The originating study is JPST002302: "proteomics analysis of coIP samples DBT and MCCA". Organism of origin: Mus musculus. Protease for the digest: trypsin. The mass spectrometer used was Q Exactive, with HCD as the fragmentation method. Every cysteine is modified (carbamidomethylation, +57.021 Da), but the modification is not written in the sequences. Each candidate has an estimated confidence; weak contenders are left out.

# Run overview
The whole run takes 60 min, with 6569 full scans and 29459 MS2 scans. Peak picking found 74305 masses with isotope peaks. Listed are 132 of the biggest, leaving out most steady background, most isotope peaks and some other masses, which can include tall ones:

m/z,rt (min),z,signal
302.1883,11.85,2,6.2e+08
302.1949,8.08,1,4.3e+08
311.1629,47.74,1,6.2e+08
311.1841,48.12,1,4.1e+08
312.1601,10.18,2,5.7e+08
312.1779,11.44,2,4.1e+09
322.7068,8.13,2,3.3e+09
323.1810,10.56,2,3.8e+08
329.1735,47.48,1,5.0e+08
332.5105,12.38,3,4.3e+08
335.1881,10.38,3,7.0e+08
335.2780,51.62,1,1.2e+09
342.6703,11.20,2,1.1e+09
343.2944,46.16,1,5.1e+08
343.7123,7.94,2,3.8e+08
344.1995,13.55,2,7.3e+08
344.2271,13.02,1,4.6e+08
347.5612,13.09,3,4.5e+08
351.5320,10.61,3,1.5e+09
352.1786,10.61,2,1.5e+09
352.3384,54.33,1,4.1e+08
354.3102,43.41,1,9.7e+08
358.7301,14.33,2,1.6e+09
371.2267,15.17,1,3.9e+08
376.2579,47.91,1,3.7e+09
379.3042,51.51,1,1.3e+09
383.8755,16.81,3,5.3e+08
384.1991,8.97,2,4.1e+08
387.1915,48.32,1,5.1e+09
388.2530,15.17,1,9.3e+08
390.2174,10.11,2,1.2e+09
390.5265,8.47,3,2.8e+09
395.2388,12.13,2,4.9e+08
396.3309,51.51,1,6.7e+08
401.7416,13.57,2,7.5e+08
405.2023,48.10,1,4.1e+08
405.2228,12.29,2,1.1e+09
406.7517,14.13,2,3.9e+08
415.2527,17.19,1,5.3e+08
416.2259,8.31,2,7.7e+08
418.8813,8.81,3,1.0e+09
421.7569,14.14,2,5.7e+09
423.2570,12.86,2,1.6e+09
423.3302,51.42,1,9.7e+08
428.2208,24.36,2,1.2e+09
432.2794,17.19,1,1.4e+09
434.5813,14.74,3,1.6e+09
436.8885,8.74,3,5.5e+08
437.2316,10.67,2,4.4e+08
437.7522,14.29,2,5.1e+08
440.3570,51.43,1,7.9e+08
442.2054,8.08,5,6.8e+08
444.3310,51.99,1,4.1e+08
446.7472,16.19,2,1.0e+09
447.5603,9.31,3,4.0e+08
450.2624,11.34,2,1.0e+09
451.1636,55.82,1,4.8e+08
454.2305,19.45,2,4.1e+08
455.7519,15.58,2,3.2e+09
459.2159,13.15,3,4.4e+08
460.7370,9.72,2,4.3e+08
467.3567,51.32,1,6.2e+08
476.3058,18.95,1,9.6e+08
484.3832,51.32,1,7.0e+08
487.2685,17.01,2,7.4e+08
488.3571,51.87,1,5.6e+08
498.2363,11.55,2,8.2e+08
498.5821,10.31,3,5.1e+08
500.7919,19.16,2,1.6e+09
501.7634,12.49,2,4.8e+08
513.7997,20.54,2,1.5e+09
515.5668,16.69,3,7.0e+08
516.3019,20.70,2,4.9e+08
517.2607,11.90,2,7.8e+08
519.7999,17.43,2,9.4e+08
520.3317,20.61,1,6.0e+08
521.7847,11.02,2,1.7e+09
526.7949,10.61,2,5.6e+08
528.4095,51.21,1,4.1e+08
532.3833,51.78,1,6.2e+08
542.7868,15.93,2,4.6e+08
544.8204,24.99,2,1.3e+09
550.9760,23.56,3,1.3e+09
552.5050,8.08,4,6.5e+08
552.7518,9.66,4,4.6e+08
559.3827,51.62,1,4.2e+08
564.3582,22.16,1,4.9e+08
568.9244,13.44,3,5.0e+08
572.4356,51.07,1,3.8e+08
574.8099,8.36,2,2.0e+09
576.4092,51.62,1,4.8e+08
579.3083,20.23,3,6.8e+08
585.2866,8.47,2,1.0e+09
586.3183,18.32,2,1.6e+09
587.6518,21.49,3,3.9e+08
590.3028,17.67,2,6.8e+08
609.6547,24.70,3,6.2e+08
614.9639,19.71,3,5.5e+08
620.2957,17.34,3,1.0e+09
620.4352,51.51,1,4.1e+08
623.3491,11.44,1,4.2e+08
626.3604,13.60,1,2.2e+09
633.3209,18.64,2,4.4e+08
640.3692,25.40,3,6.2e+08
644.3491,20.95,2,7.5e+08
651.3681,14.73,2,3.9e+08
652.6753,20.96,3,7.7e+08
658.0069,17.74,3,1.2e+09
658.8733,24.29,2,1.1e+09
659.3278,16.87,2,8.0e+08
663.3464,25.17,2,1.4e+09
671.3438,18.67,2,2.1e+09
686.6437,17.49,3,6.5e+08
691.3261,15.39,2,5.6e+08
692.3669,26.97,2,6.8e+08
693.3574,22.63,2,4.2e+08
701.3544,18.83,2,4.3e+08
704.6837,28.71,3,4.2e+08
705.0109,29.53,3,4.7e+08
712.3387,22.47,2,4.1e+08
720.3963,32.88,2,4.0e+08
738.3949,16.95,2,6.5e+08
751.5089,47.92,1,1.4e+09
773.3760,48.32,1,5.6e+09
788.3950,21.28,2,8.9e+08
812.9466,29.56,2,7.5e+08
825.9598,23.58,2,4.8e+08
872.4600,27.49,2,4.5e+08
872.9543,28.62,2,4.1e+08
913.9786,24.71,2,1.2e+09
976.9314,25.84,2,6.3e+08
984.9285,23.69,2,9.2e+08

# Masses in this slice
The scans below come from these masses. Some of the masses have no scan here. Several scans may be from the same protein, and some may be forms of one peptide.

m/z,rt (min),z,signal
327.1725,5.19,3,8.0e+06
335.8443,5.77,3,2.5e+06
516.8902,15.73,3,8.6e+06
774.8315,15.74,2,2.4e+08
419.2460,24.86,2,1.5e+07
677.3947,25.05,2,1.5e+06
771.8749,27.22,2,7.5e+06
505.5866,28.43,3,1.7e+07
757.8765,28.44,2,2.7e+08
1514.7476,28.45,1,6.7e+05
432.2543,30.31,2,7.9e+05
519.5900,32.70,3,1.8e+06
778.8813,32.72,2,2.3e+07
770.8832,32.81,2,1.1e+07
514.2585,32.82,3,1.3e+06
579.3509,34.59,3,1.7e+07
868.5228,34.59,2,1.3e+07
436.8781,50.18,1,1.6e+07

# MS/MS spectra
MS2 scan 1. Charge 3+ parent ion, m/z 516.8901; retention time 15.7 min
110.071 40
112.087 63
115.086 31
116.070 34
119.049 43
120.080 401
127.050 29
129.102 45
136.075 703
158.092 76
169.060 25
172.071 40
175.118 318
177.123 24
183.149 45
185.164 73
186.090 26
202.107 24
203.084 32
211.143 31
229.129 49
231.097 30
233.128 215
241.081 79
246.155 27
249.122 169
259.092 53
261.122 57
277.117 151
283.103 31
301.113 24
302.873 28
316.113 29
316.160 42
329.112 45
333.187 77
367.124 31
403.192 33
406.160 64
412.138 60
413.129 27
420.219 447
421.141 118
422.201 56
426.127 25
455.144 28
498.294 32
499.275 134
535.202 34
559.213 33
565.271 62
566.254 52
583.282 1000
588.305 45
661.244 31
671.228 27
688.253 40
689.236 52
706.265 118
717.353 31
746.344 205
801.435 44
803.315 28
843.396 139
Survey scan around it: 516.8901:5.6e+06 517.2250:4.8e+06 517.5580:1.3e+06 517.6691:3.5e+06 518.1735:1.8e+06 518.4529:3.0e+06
Sequence: FEEEGNPYYSSAR
Confidence: confident, 99%
From: Methylcrotonoyl-CoA carboxylase beta chain, mitochondrial (Mccc2, Q3ULD5)
Assignments: [(112.087, "Imm-R-NH3"), (120.080, "Imm-F"), (136.075, "Imm-Y"), (158.092, "y1-NH3"), (172.071, "int(GN)"), (175.118, "y1"), (229.129, "y2-NH3"), (231.097, "int(EE-CO)"), (233.128, "int(PY-CO)"), (241.081, "int(EE-H2O)"), (246.155, "y2"), (249.122, "a2"), (259.092, "int(EE)"), (261.122, "int(PY)"), (277.117, "b2"), (283.103, "int(EGN-H2O)"), (301.113, "int(EGN)"), (316.113, "int(EEG)"), (316.160, "y3-NH3"), (333.187, "y3"), (403.192, "y4-NH3"), (406.160, "b3"), (420.219, "y4"), (422.201, "y7^2+"), (535.202, "b4"), (565.271, "y5-H2O"), (566.254, "y5-NH3"), (583.282, "y5"), (688.253, "b6-H2O"), (689.236, "b6-NH3"), (706.265, "b6"), (746.344, "y6"), (803.315, "b7"), (843.396, "y7")]

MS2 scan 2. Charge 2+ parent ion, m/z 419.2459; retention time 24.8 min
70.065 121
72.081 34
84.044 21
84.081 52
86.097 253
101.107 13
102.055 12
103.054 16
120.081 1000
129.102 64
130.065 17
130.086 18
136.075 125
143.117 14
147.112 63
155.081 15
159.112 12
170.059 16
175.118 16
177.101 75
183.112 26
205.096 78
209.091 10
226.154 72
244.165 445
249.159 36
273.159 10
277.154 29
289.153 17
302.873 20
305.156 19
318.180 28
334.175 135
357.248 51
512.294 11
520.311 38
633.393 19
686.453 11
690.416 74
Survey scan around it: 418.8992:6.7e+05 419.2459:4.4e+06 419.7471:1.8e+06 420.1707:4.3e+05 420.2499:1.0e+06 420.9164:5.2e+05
Sequence: FGLYLPK
Confidence: confident, 99%
From: Electrogenic aspartate/glutamate antiporter SLC25A12, mitochondrial (Slc25a12, Q8BH59)
Assignments: [(70.065, "Imm-P"), (84.081, "Imm-K-NH3"), (86.097, "Imm-L/I"), (101.107, "Imm-K"), (120.081, "Imm-F"), (129.102, "y1-H2O"), (130.086, "y1-NH3"), (136.075, "Imm-Y"), (147.112, "y1"), (177.101, "a2"), (205.096, "b2"), (226.154, "y2-H2O"), (244.165, "y2"), (249.159, "int(LY-CO)"), (277.154, "int(LY)"), (318.180, "b3"), (334.175, "int(GLY)"), (357.248, "y3"), (520.311, "y4"), (633.393, "y5"), (690.416, "y6")]

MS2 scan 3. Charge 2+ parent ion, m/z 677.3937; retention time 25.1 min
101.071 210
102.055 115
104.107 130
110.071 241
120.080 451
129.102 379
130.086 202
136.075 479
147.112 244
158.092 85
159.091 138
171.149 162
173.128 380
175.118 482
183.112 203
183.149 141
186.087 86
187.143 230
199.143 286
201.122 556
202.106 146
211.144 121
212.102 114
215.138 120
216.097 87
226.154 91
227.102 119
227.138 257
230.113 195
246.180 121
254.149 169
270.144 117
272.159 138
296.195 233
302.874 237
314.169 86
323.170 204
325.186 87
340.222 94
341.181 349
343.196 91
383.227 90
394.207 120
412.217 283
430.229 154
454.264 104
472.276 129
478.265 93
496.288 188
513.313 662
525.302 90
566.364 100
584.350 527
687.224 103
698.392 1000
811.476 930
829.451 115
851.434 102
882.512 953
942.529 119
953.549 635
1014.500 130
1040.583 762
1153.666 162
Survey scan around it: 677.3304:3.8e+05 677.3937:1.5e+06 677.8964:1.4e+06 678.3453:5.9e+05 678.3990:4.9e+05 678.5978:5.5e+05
Sequence: LSLSAALNAPIQR
Confidence: confident, 99%
From: Methylcrotonoyl-CoA carboxylase beta chain, mitochondrial (Mccc2, Q3ULD5)
Assignments: [(101.071, "Imm-Q"), (158.092, "y1-NH3"), (173.128, "a2"), (175.118, "y1"), (183.112, "b2-H2O"), (183.149, "int(PI-CO)"), (186.087, "int(NA)"), (201.122, "b2"), (211.144, "int(PI)"), (212.102, "int(SAA-H2O)"), (230.113, "int(SAA)"), (254.149, "int(LSA-H2O)"), (272.159, "int(LSA)"), (296.195, "b3-H2O"), (343.196, "int(LSAA)"), (383.227, "b4-H2O"), (454.264, "b5-H2O"), (472.276, "b5"), (496.288, "y4-NH3"), (513.313, "y4"), (525.302, "b6-H2O"), (584.350, "y5"), (698.392, "y6"), (811.476, "y7"), (882.512, "y8"), (953.549, "y9"), (1040.583, "y10"), (1153.666, "y11")]

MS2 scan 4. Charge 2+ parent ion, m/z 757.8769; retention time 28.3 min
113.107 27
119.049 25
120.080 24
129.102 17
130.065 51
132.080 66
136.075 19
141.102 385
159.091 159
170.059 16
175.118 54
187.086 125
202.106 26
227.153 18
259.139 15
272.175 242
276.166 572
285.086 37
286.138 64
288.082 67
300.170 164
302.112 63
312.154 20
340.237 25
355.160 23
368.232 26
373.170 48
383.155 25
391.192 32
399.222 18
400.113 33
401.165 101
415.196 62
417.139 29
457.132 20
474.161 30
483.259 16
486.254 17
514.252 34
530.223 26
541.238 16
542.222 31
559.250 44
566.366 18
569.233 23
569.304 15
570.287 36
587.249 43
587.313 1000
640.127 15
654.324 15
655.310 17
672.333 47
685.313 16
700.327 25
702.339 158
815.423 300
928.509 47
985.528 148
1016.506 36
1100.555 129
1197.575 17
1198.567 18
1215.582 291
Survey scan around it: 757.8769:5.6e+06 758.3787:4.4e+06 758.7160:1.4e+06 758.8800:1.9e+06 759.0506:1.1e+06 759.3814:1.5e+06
Sequence: LWDDGIIDPVDTR
Confidence: confident, 99%
From: Methylcrotonoyl-CoA carboxylase beta chain, mitochondrial (Mccc2, Q3ULD5)
Assignments: [(159.091, "Imm-W"), (175.118, "y1"), (259.139, "y2-NH3"), (272.175, "a2"), (276.166, "y2"), (286.138, "int(DGI)"), (288.082, "int(DDG)"), (300.170, "b2"), (302.112, "int(WD)"), (312.154, "int(DPV)"), (391.192, "y3"), (399.222, "int(DGII)"), (401.165, "int(DDGI)"), (415.196, "b3"), (417.139, "int(WDD)"), (474.161, "int(WDDG)"), (530.223, "b4"), (559.250, "a5"), (569.233, "b5-H2O"), (569.304, "y5-H2O"), (570.287, "y5-NH3"), (587.249, "b5"), (587.313, "y5"), (672.333, "a6"), (685.313, "y6-NH3"), (700.327, "b6"), (702.339, "y6"), (815.423, "y7"), (928.509, "y8"), (985.528, "y9"), (1100.555, "y10"), (1197.575, "y11-H2O"), (1215.582, "y11")]

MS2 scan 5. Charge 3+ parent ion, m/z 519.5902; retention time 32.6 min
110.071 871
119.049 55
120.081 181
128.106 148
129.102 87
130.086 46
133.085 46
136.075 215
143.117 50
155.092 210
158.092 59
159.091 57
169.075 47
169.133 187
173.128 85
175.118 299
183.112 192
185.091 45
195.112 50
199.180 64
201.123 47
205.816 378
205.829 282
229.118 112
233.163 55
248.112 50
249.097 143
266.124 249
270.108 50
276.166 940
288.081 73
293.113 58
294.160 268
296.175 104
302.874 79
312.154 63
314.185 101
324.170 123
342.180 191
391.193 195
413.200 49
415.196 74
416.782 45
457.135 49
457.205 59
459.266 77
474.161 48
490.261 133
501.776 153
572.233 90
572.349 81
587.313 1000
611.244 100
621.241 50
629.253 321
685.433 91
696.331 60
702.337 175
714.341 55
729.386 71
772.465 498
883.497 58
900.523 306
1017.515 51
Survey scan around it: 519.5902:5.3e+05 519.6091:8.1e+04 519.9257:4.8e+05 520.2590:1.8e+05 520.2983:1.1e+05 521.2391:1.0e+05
Against scan 4, the neutral mass is about 42.01 Da heavier. The peaks in common include scan 4's y1, y2, y3, y5 and y6. Moved by the same mass: scan 4's b2 to 342.180, b3 to 457.205, b4 to 572.233, b5 to 629.253.
Sequence: (+42.01)-LWDDGIIDPVDTR
Confidence: fairly confident, 90%
From: Methylcrotonoyl-CoA carboxylase beta chain, mitochondrial (Mccc2, Q3ULD5)
Assignments: [(128.106, "a1"), (158.092, "y1-NH3"), (159.091, "Imm-W"), (175.118, "y1"), (201.123, "int(ID-CO)"), (229.118, "int(ID)"), (276.166, "y2"), (288.081, "int(DDG)"), (294.160, "y5^2+"), (312.154, "int(DPV)"), (314.185, "a2"), (324.170, "b2-H2O"), (342.180, "b2"), (391.193, "y3"), (413.200, "int(PVDT)"), (457.205, "b3"), (474.161, "int(WDDG)"), (490.261, "y4"), (572.233, "b4"), (587.313, "y5"), (611.244, "b5-H2O"), (629.253, "b5"), (702.337, "y6")]

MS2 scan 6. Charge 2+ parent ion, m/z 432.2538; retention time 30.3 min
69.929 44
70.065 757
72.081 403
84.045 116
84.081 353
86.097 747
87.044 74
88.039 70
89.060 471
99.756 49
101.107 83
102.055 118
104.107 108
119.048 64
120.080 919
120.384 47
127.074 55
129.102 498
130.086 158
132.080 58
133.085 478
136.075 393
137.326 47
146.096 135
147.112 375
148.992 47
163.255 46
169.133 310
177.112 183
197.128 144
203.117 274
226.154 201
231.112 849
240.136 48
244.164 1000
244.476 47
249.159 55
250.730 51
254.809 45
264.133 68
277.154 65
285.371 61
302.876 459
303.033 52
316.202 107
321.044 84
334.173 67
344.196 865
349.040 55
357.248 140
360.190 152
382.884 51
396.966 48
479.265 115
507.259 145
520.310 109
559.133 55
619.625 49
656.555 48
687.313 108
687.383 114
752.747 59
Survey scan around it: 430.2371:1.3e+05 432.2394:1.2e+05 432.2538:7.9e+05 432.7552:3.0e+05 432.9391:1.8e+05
Compared with scan 2, this peptide measures about 26.02 Da heavier. Recurring here: scan 2's y1, y2, y3 and y4. Moved by the same mass: scan 2's b2 to 231.112, b3 to 344.196.
Sequence: (+26.02)-FGLYLPK
Confidence: fairly confident, 90%
From: Electrogenic aspartate/glutamate antiporter SLC25A12, mitochondrial (Slc25a12, Q8BH59)
Assignments: [(70.065, "Imm-P"), (84.081, "Imm-K-NH3"), (86.097, "Imm-L/I"), (101.107, "Imm-K"), (120.080, "Imm-F"), (129.102, "y1-H2O"), (130.086, "y1-NH3"), (136.075, "Imm-Y"), (146.096, "a1"), (147.112, "y1"), (203.117, "a2"), (226.154, "y2-H2O"), (231.112, "b2"), (244.164, "y2"), (249.159, "int(LY-CO)"), (277.154, "int(LY)"), (316.202, "a3"), (334.173, "int(GLY)"), (344.196, "b3"), (357.248, "y3"), (479.265, "a4"), (507.259, "b4"), (520.310, "y4")]

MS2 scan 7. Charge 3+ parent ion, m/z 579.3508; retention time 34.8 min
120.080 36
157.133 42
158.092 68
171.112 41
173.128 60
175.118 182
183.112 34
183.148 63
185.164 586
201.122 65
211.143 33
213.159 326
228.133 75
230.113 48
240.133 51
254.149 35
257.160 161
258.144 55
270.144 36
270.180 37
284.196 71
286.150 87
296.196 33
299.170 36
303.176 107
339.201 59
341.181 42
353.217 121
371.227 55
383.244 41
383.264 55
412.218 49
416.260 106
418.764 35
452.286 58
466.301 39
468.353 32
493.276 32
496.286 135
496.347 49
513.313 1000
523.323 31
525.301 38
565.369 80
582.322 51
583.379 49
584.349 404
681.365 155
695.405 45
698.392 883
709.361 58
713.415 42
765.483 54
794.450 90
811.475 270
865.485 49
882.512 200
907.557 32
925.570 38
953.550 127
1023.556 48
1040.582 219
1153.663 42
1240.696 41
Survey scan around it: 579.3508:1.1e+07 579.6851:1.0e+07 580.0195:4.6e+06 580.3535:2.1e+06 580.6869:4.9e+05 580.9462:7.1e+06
Against scan 3, this peptide measures about 382.26 Da heavier. The peaks in common include scan 3's y4, y5, y6, y7, y8, y9, y10 and y11. Shifted by that mass: scan 3's b2 to 583.379 (b6 here).
Sequence: LVLGLSLSAALNAPIQR
Confidence: confident, 99%
From: Methylcrotonoyl-CoA carboxylase beta chain, mitochondrial (Mccc2, Q3ULD5)
Assignments: [(158.092, "y1-NH3"), (171.112, "int(LG)"), (173.128, "int(LS-CO)"), (175.118, "y1"), (183.112, "int(LS-H2O)"), (183.148, "int(PI-CO)"), (185.164, "a2"), (201.122, "int(LS)"), (211.143, "int(PI)"), (213.159, "b2"), (228.133, "int(LN)"), (230.113, "int(SAA)"), (240.133, "int(GLS-H2O)"), (257.160, "y4^2+"), (258.144, "int(GLS)"), (270.180, "int(VLG)"), (284.196, "int(LGL)"), (286.150, "y2-NH3"), (299.170, "int(ALN)"), (303.176, "y2"), (339.201, "int(PIQ)"), (371.227, "int(LGLS)"), (383.264, "b4"), (416.260, "y3"), (468.353, "a5"), (496.286, "y4-NH3"), (496.347, "b5"), (513.313, "y4"), (565.369, "b6-H2O"), (583.379, "b6"), (584.349, "y5"), (681.365, "y6-NH3"), (698.392, "y6"), (765.483, "b8-H2O"), (794.450, "y7-NH3"), (811.475, "y7"), (865.485, "y8-NH3"), (882.512, "y8"), (907.557, "b10-H2O"), (925.570, "b10"), (953.550, "y9"), (1023.556, "y10-NH3"), (1040.582, "y10"), (1153.663, "y11"), (1240.696, "y12")]

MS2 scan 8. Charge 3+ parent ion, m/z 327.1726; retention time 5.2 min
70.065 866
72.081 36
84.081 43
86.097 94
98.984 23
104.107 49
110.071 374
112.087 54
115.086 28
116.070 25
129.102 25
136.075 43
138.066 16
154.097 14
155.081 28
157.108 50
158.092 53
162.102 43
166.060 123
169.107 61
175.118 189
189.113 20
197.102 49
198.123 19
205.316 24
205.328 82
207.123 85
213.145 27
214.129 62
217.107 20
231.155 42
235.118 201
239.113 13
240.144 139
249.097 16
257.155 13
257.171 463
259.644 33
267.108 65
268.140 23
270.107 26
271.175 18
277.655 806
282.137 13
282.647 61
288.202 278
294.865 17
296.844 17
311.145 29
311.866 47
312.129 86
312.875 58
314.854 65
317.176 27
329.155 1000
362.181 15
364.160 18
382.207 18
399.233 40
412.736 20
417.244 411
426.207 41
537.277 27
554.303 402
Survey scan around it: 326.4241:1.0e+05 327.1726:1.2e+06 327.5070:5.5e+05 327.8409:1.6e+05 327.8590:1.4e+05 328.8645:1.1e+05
Sequence: RGDPHELR
Confidence: confident, 99%
From: Electrogenic aspartate/glutamate antiporter SLC25A12, mitochondrial (Slc25a12, Q8BH59)
Assignments: [(70.065, "Imm-P"), (86.097, "Imm-L/I"), (110.071, "Imm-H"), (112.087, "Imm-R-NH3"), (157.108, "y1-H2O"), (158.092, "y1-NH3"), (175.118, "y1"), (197.102, "b2-NH3"), (207.123, "int(PH-CO)"), (214.129, "b2"), (235.118, "int(PH)"), (239.113, "int(HE-CO)"), (249.097, "int(HE-H2O)"), (267.108, "int(HE)"), (270.107, "int(GDP)"), (271.175, "y2-NH3"), (277.655, "y4^2+"), (282.137, "b5^2+"), (288.202, "y2"), (311.145, "b3-H2O"), (312.129, "b3-NH3"), (317.176, "y5-H2O^2+"), (329.155, "b3"), (364.160, "int(PHE)"), (399.233, "y3-H2O"), (417.244, "y3"), (426.207, "b4"), (537.277, "y4-NH3"), (554.303, "y4")]

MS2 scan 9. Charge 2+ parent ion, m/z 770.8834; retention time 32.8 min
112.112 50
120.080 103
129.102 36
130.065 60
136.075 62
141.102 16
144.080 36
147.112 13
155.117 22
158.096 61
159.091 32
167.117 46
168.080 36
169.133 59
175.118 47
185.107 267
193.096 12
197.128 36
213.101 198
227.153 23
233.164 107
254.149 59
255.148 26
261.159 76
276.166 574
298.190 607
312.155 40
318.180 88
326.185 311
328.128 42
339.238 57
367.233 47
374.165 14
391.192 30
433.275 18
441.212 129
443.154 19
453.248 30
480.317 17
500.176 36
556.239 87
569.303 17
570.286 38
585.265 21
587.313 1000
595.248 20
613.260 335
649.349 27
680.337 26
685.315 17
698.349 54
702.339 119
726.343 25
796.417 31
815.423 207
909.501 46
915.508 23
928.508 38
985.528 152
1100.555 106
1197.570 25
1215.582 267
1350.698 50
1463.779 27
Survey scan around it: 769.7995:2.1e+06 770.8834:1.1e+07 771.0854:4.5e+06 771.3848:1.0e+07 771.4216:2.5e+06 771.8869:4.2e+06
Compared with scan 4, this peptide measures about 26.01 Da heavier. The peaks in common include that scan's y3, y5, y6, y7, y8, y9, y10 and y11. Shifted by that mass: scan 4's b2 to 326.185, b3 to 441.212, b4 to 556.239, b5 to 613.260, b6 to 726.343.
Sequence: (+26.02)-LWDDGIIDPVDTR
Confidence: fairly confident, 90%
From: Methylcrotonoyl-CoA carboxylase beta chain, mitochondrial (Mccc2, Q3ULD5)
Assignments: [(112.112, "a1"), (159.091, "Imm-W"), (169.133, "int(PV-CO)"), (175.118, "y1"), (197.128, "int(PV)"), (276.166, "y2"), (298.190, "a2"), (312.155, "int(DPV)"), (326.185, "b2"), (374.165, "y3-NH3"), (391.192, "y3"), (441.212, "b3"), (556.239, "b4"), (569.303, "y5-H2O"), (570.286, "y5-NH3"), (585.265, "a5"), (587.313, "y5"), (595.248, "b5-H2O"), (613.260, "b5"), (685.315, "y6-NH3"), (698.349, "a6"), (702.339, "y6"), (726.343, "b6"), (815.423, "y7"), (928.508, "y8"), (985.528, "y9"), (1100.555, "y10"), (1197.570, "y11-H2O"), (1215.582, "y11")]

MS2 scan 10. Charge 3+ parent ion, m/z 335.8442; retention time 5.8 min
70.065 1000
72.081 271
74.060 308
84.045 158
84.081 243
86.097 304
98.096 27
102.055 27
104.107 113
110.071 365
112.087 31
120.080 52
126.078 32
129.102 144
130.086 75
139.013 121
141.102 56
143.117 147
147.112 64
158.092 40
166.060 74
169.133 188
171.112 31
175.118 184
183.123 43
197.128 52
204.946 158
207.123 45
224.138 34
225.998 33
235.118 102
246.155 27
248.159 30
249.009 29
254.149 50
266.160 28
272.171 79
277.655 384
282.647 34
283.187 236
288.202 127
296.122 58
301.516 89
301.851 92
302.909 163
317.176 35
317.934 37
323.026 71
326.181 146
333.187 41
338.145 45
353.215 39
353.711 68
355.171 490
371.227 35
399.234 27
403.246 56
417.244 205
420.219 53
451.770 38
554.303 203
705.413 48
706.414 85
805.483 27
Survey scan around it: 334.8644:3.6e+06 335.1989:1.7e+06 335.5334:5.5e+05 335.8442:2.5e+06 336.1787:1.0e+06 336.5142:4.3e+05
Compared with scan 8, the neutral mass is about 26.01 Da heavier. Recurring here: that scan's y1, y2, y3, y4 and y4^2+. Shifted by that mass: scan 8's b3 to 355.171.
Sequence: (+26.02)-RGDPHELR
Confidence: fairly confident, 85%
Runners-up: something else - doubtful, 15%
From: Electrogenic aspartate/glutamate antiporter SLC25A12, mitochondrial (Slc25a12, Q8BH59)
Assignments: [(70.065, "Imm-P"), (84.045, "Imm-E-H2O"), (86.097, "Imm-L/I"), (102.055, "Imm-E"), (110.071, "Imm-H"), (112.087, "Imm-R-NH3"), (158.092, "y1-NH3"), (175.118, "y1"), (183.123, "b1"), (207.123, "int(PH-CO)"), (235.118, "int(PH)"), (277.655, "y4^2+"), (288.202, "y2"), (317.176, "y5-H2O^2+"), (326.181, "y5^2+"), (338.145, "b3-NH3"), (355.171, "b3"), (399.234, "y3-H2O"), (417.244, "y3"), (554.303, "y4")]

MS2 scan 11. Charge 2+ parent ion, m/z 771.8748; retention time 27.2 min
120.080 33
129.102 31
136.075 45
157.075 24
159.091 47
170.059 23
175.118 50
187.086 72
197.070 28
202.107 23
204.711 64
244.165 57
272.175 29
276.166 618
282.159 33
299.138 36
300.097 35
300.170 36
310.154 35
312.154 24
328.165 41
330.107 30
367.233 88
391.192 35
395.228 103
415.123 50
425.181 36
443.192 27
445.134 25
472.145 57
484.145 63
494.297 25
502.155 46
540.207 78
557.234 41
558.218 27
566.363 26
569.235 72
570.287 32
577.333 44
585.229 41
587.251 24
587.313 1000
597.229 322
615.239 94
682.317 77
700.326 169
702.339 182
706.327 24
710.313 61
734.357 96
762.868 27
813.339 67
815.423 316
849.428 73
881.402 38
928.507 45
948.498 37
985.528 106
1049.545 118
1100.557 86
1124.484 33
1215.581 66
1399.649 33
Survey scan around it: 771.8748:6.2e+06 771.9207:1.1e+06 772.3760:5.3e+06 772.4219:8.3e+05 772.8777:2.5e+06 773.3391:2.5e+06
Against scan 4, this peptide measures about 28.00 Da heavier. The peaks in common include scan 4's y3, y5, y6, y7, y8, y9, y10 and y11. Shifted by that mass: that scan's b2 to 328.165, b3 to 443.192, b4 to 558.218, b5 to 615.239.
Sequence: (+27.99)-LWDDGIIDPVDTR
Confidence: leaning, 70%
Runners-up: something else - doubtful, 30%
From: Methylcrotonoyl-CoA carboxylase beta chain, mitochondrial (Mccc2, Q3ULD5), if the peptide is right
Assignments: [(159.091, "Imm-W"), (175.118, "y1"), (276.166, "y2"), (300.170, "a2"), (310.154, "b2-H2O"), (312.154, "int(DPV)"), (328.165, "b2"), (391.192, "y3"), (425.181, "b3-H2O"), (443.192, "b3"), (540.207, "b4-H2O"), (558.218, "b4"), (570.287, "y5-NH3"), (587.313, "y5"), (597.229, "b5-H2O"), (615.239, "b5"), (702.339, "y6"), (710.313, "b6-H2O"), (762.868, "p-H2O^2+"), (815.423, "y7"), (928.507, "y8"), (985.528, "y9"), (1100.557, "y10"), (1215.581, "y11")]

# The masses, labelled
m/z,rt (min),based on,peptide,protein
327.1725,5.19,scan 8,RGDPHELR,Slc25a12
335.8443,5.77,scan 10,(+26.02)-RGDPHELR,Slc25a12
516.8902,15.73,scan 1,FEEEGNPYYSSAR,Mccc2
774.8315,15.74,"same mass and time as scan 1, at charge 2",FEEEGNPYYSSAR,Mccc2
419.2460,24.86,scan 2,FGLYLPK,Slc25a12
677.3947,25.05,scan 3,LSLSAALNAPIQR,Mccc2
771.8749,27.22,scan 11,(+27.99)-LWDDGIIDPVDTR (uncertain),"Mccc2, if the peptide is right"
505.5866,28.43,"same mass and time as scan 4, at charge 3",LWDDGIIDPVDTR,Mccc2
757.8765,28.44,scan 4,LWDDGIIDPVDTR,Mccc2
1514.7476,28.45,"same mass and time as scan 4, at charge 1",LWDDGIIDPVDTR,Mccc2
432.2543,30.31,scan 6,(+26.02)-FGLYLPK,Slc25a12
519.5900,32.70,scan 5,(+42.01)-LWDDGIIDPVDTR,Mccc2
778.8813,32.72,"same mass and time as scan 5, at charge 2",(+42.01)-LWDDGIIDPVDTR,Mccc2
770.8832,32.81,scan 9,(+26.02)-LWDDGIIDPVDTR,Mccc2
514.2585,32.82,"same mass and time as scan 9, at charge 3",(+26.02)-LWDDGIIDPVDTR,Mccc2
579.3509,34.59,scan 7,LVLGLSLSAALNAPIQR,Mccc2
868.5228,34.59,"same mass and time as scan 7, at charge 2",LVLGLSLSAALNAPIQR,Mccc2
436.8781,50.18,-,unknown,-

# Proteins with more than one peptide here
- Scans 1, 3, 4, 5, 7 and 9: 4 peptides of Methylcrotonoyl-CoA carboxylase beta chain, mitochondrial (Mccc2, Q3ULD5). These scans cover residues 513-555 of its 563 residues. Scan 11 may belong here too.
- Scans 2, 6, 8 and 10: 2 peptides of Electrogenic aspartate/glutamate antiporter SLC25A12, mitochondrial (Slc25a12, Q8BH59). These scans cover residues 10-17 and 653-659 of its 677 residues.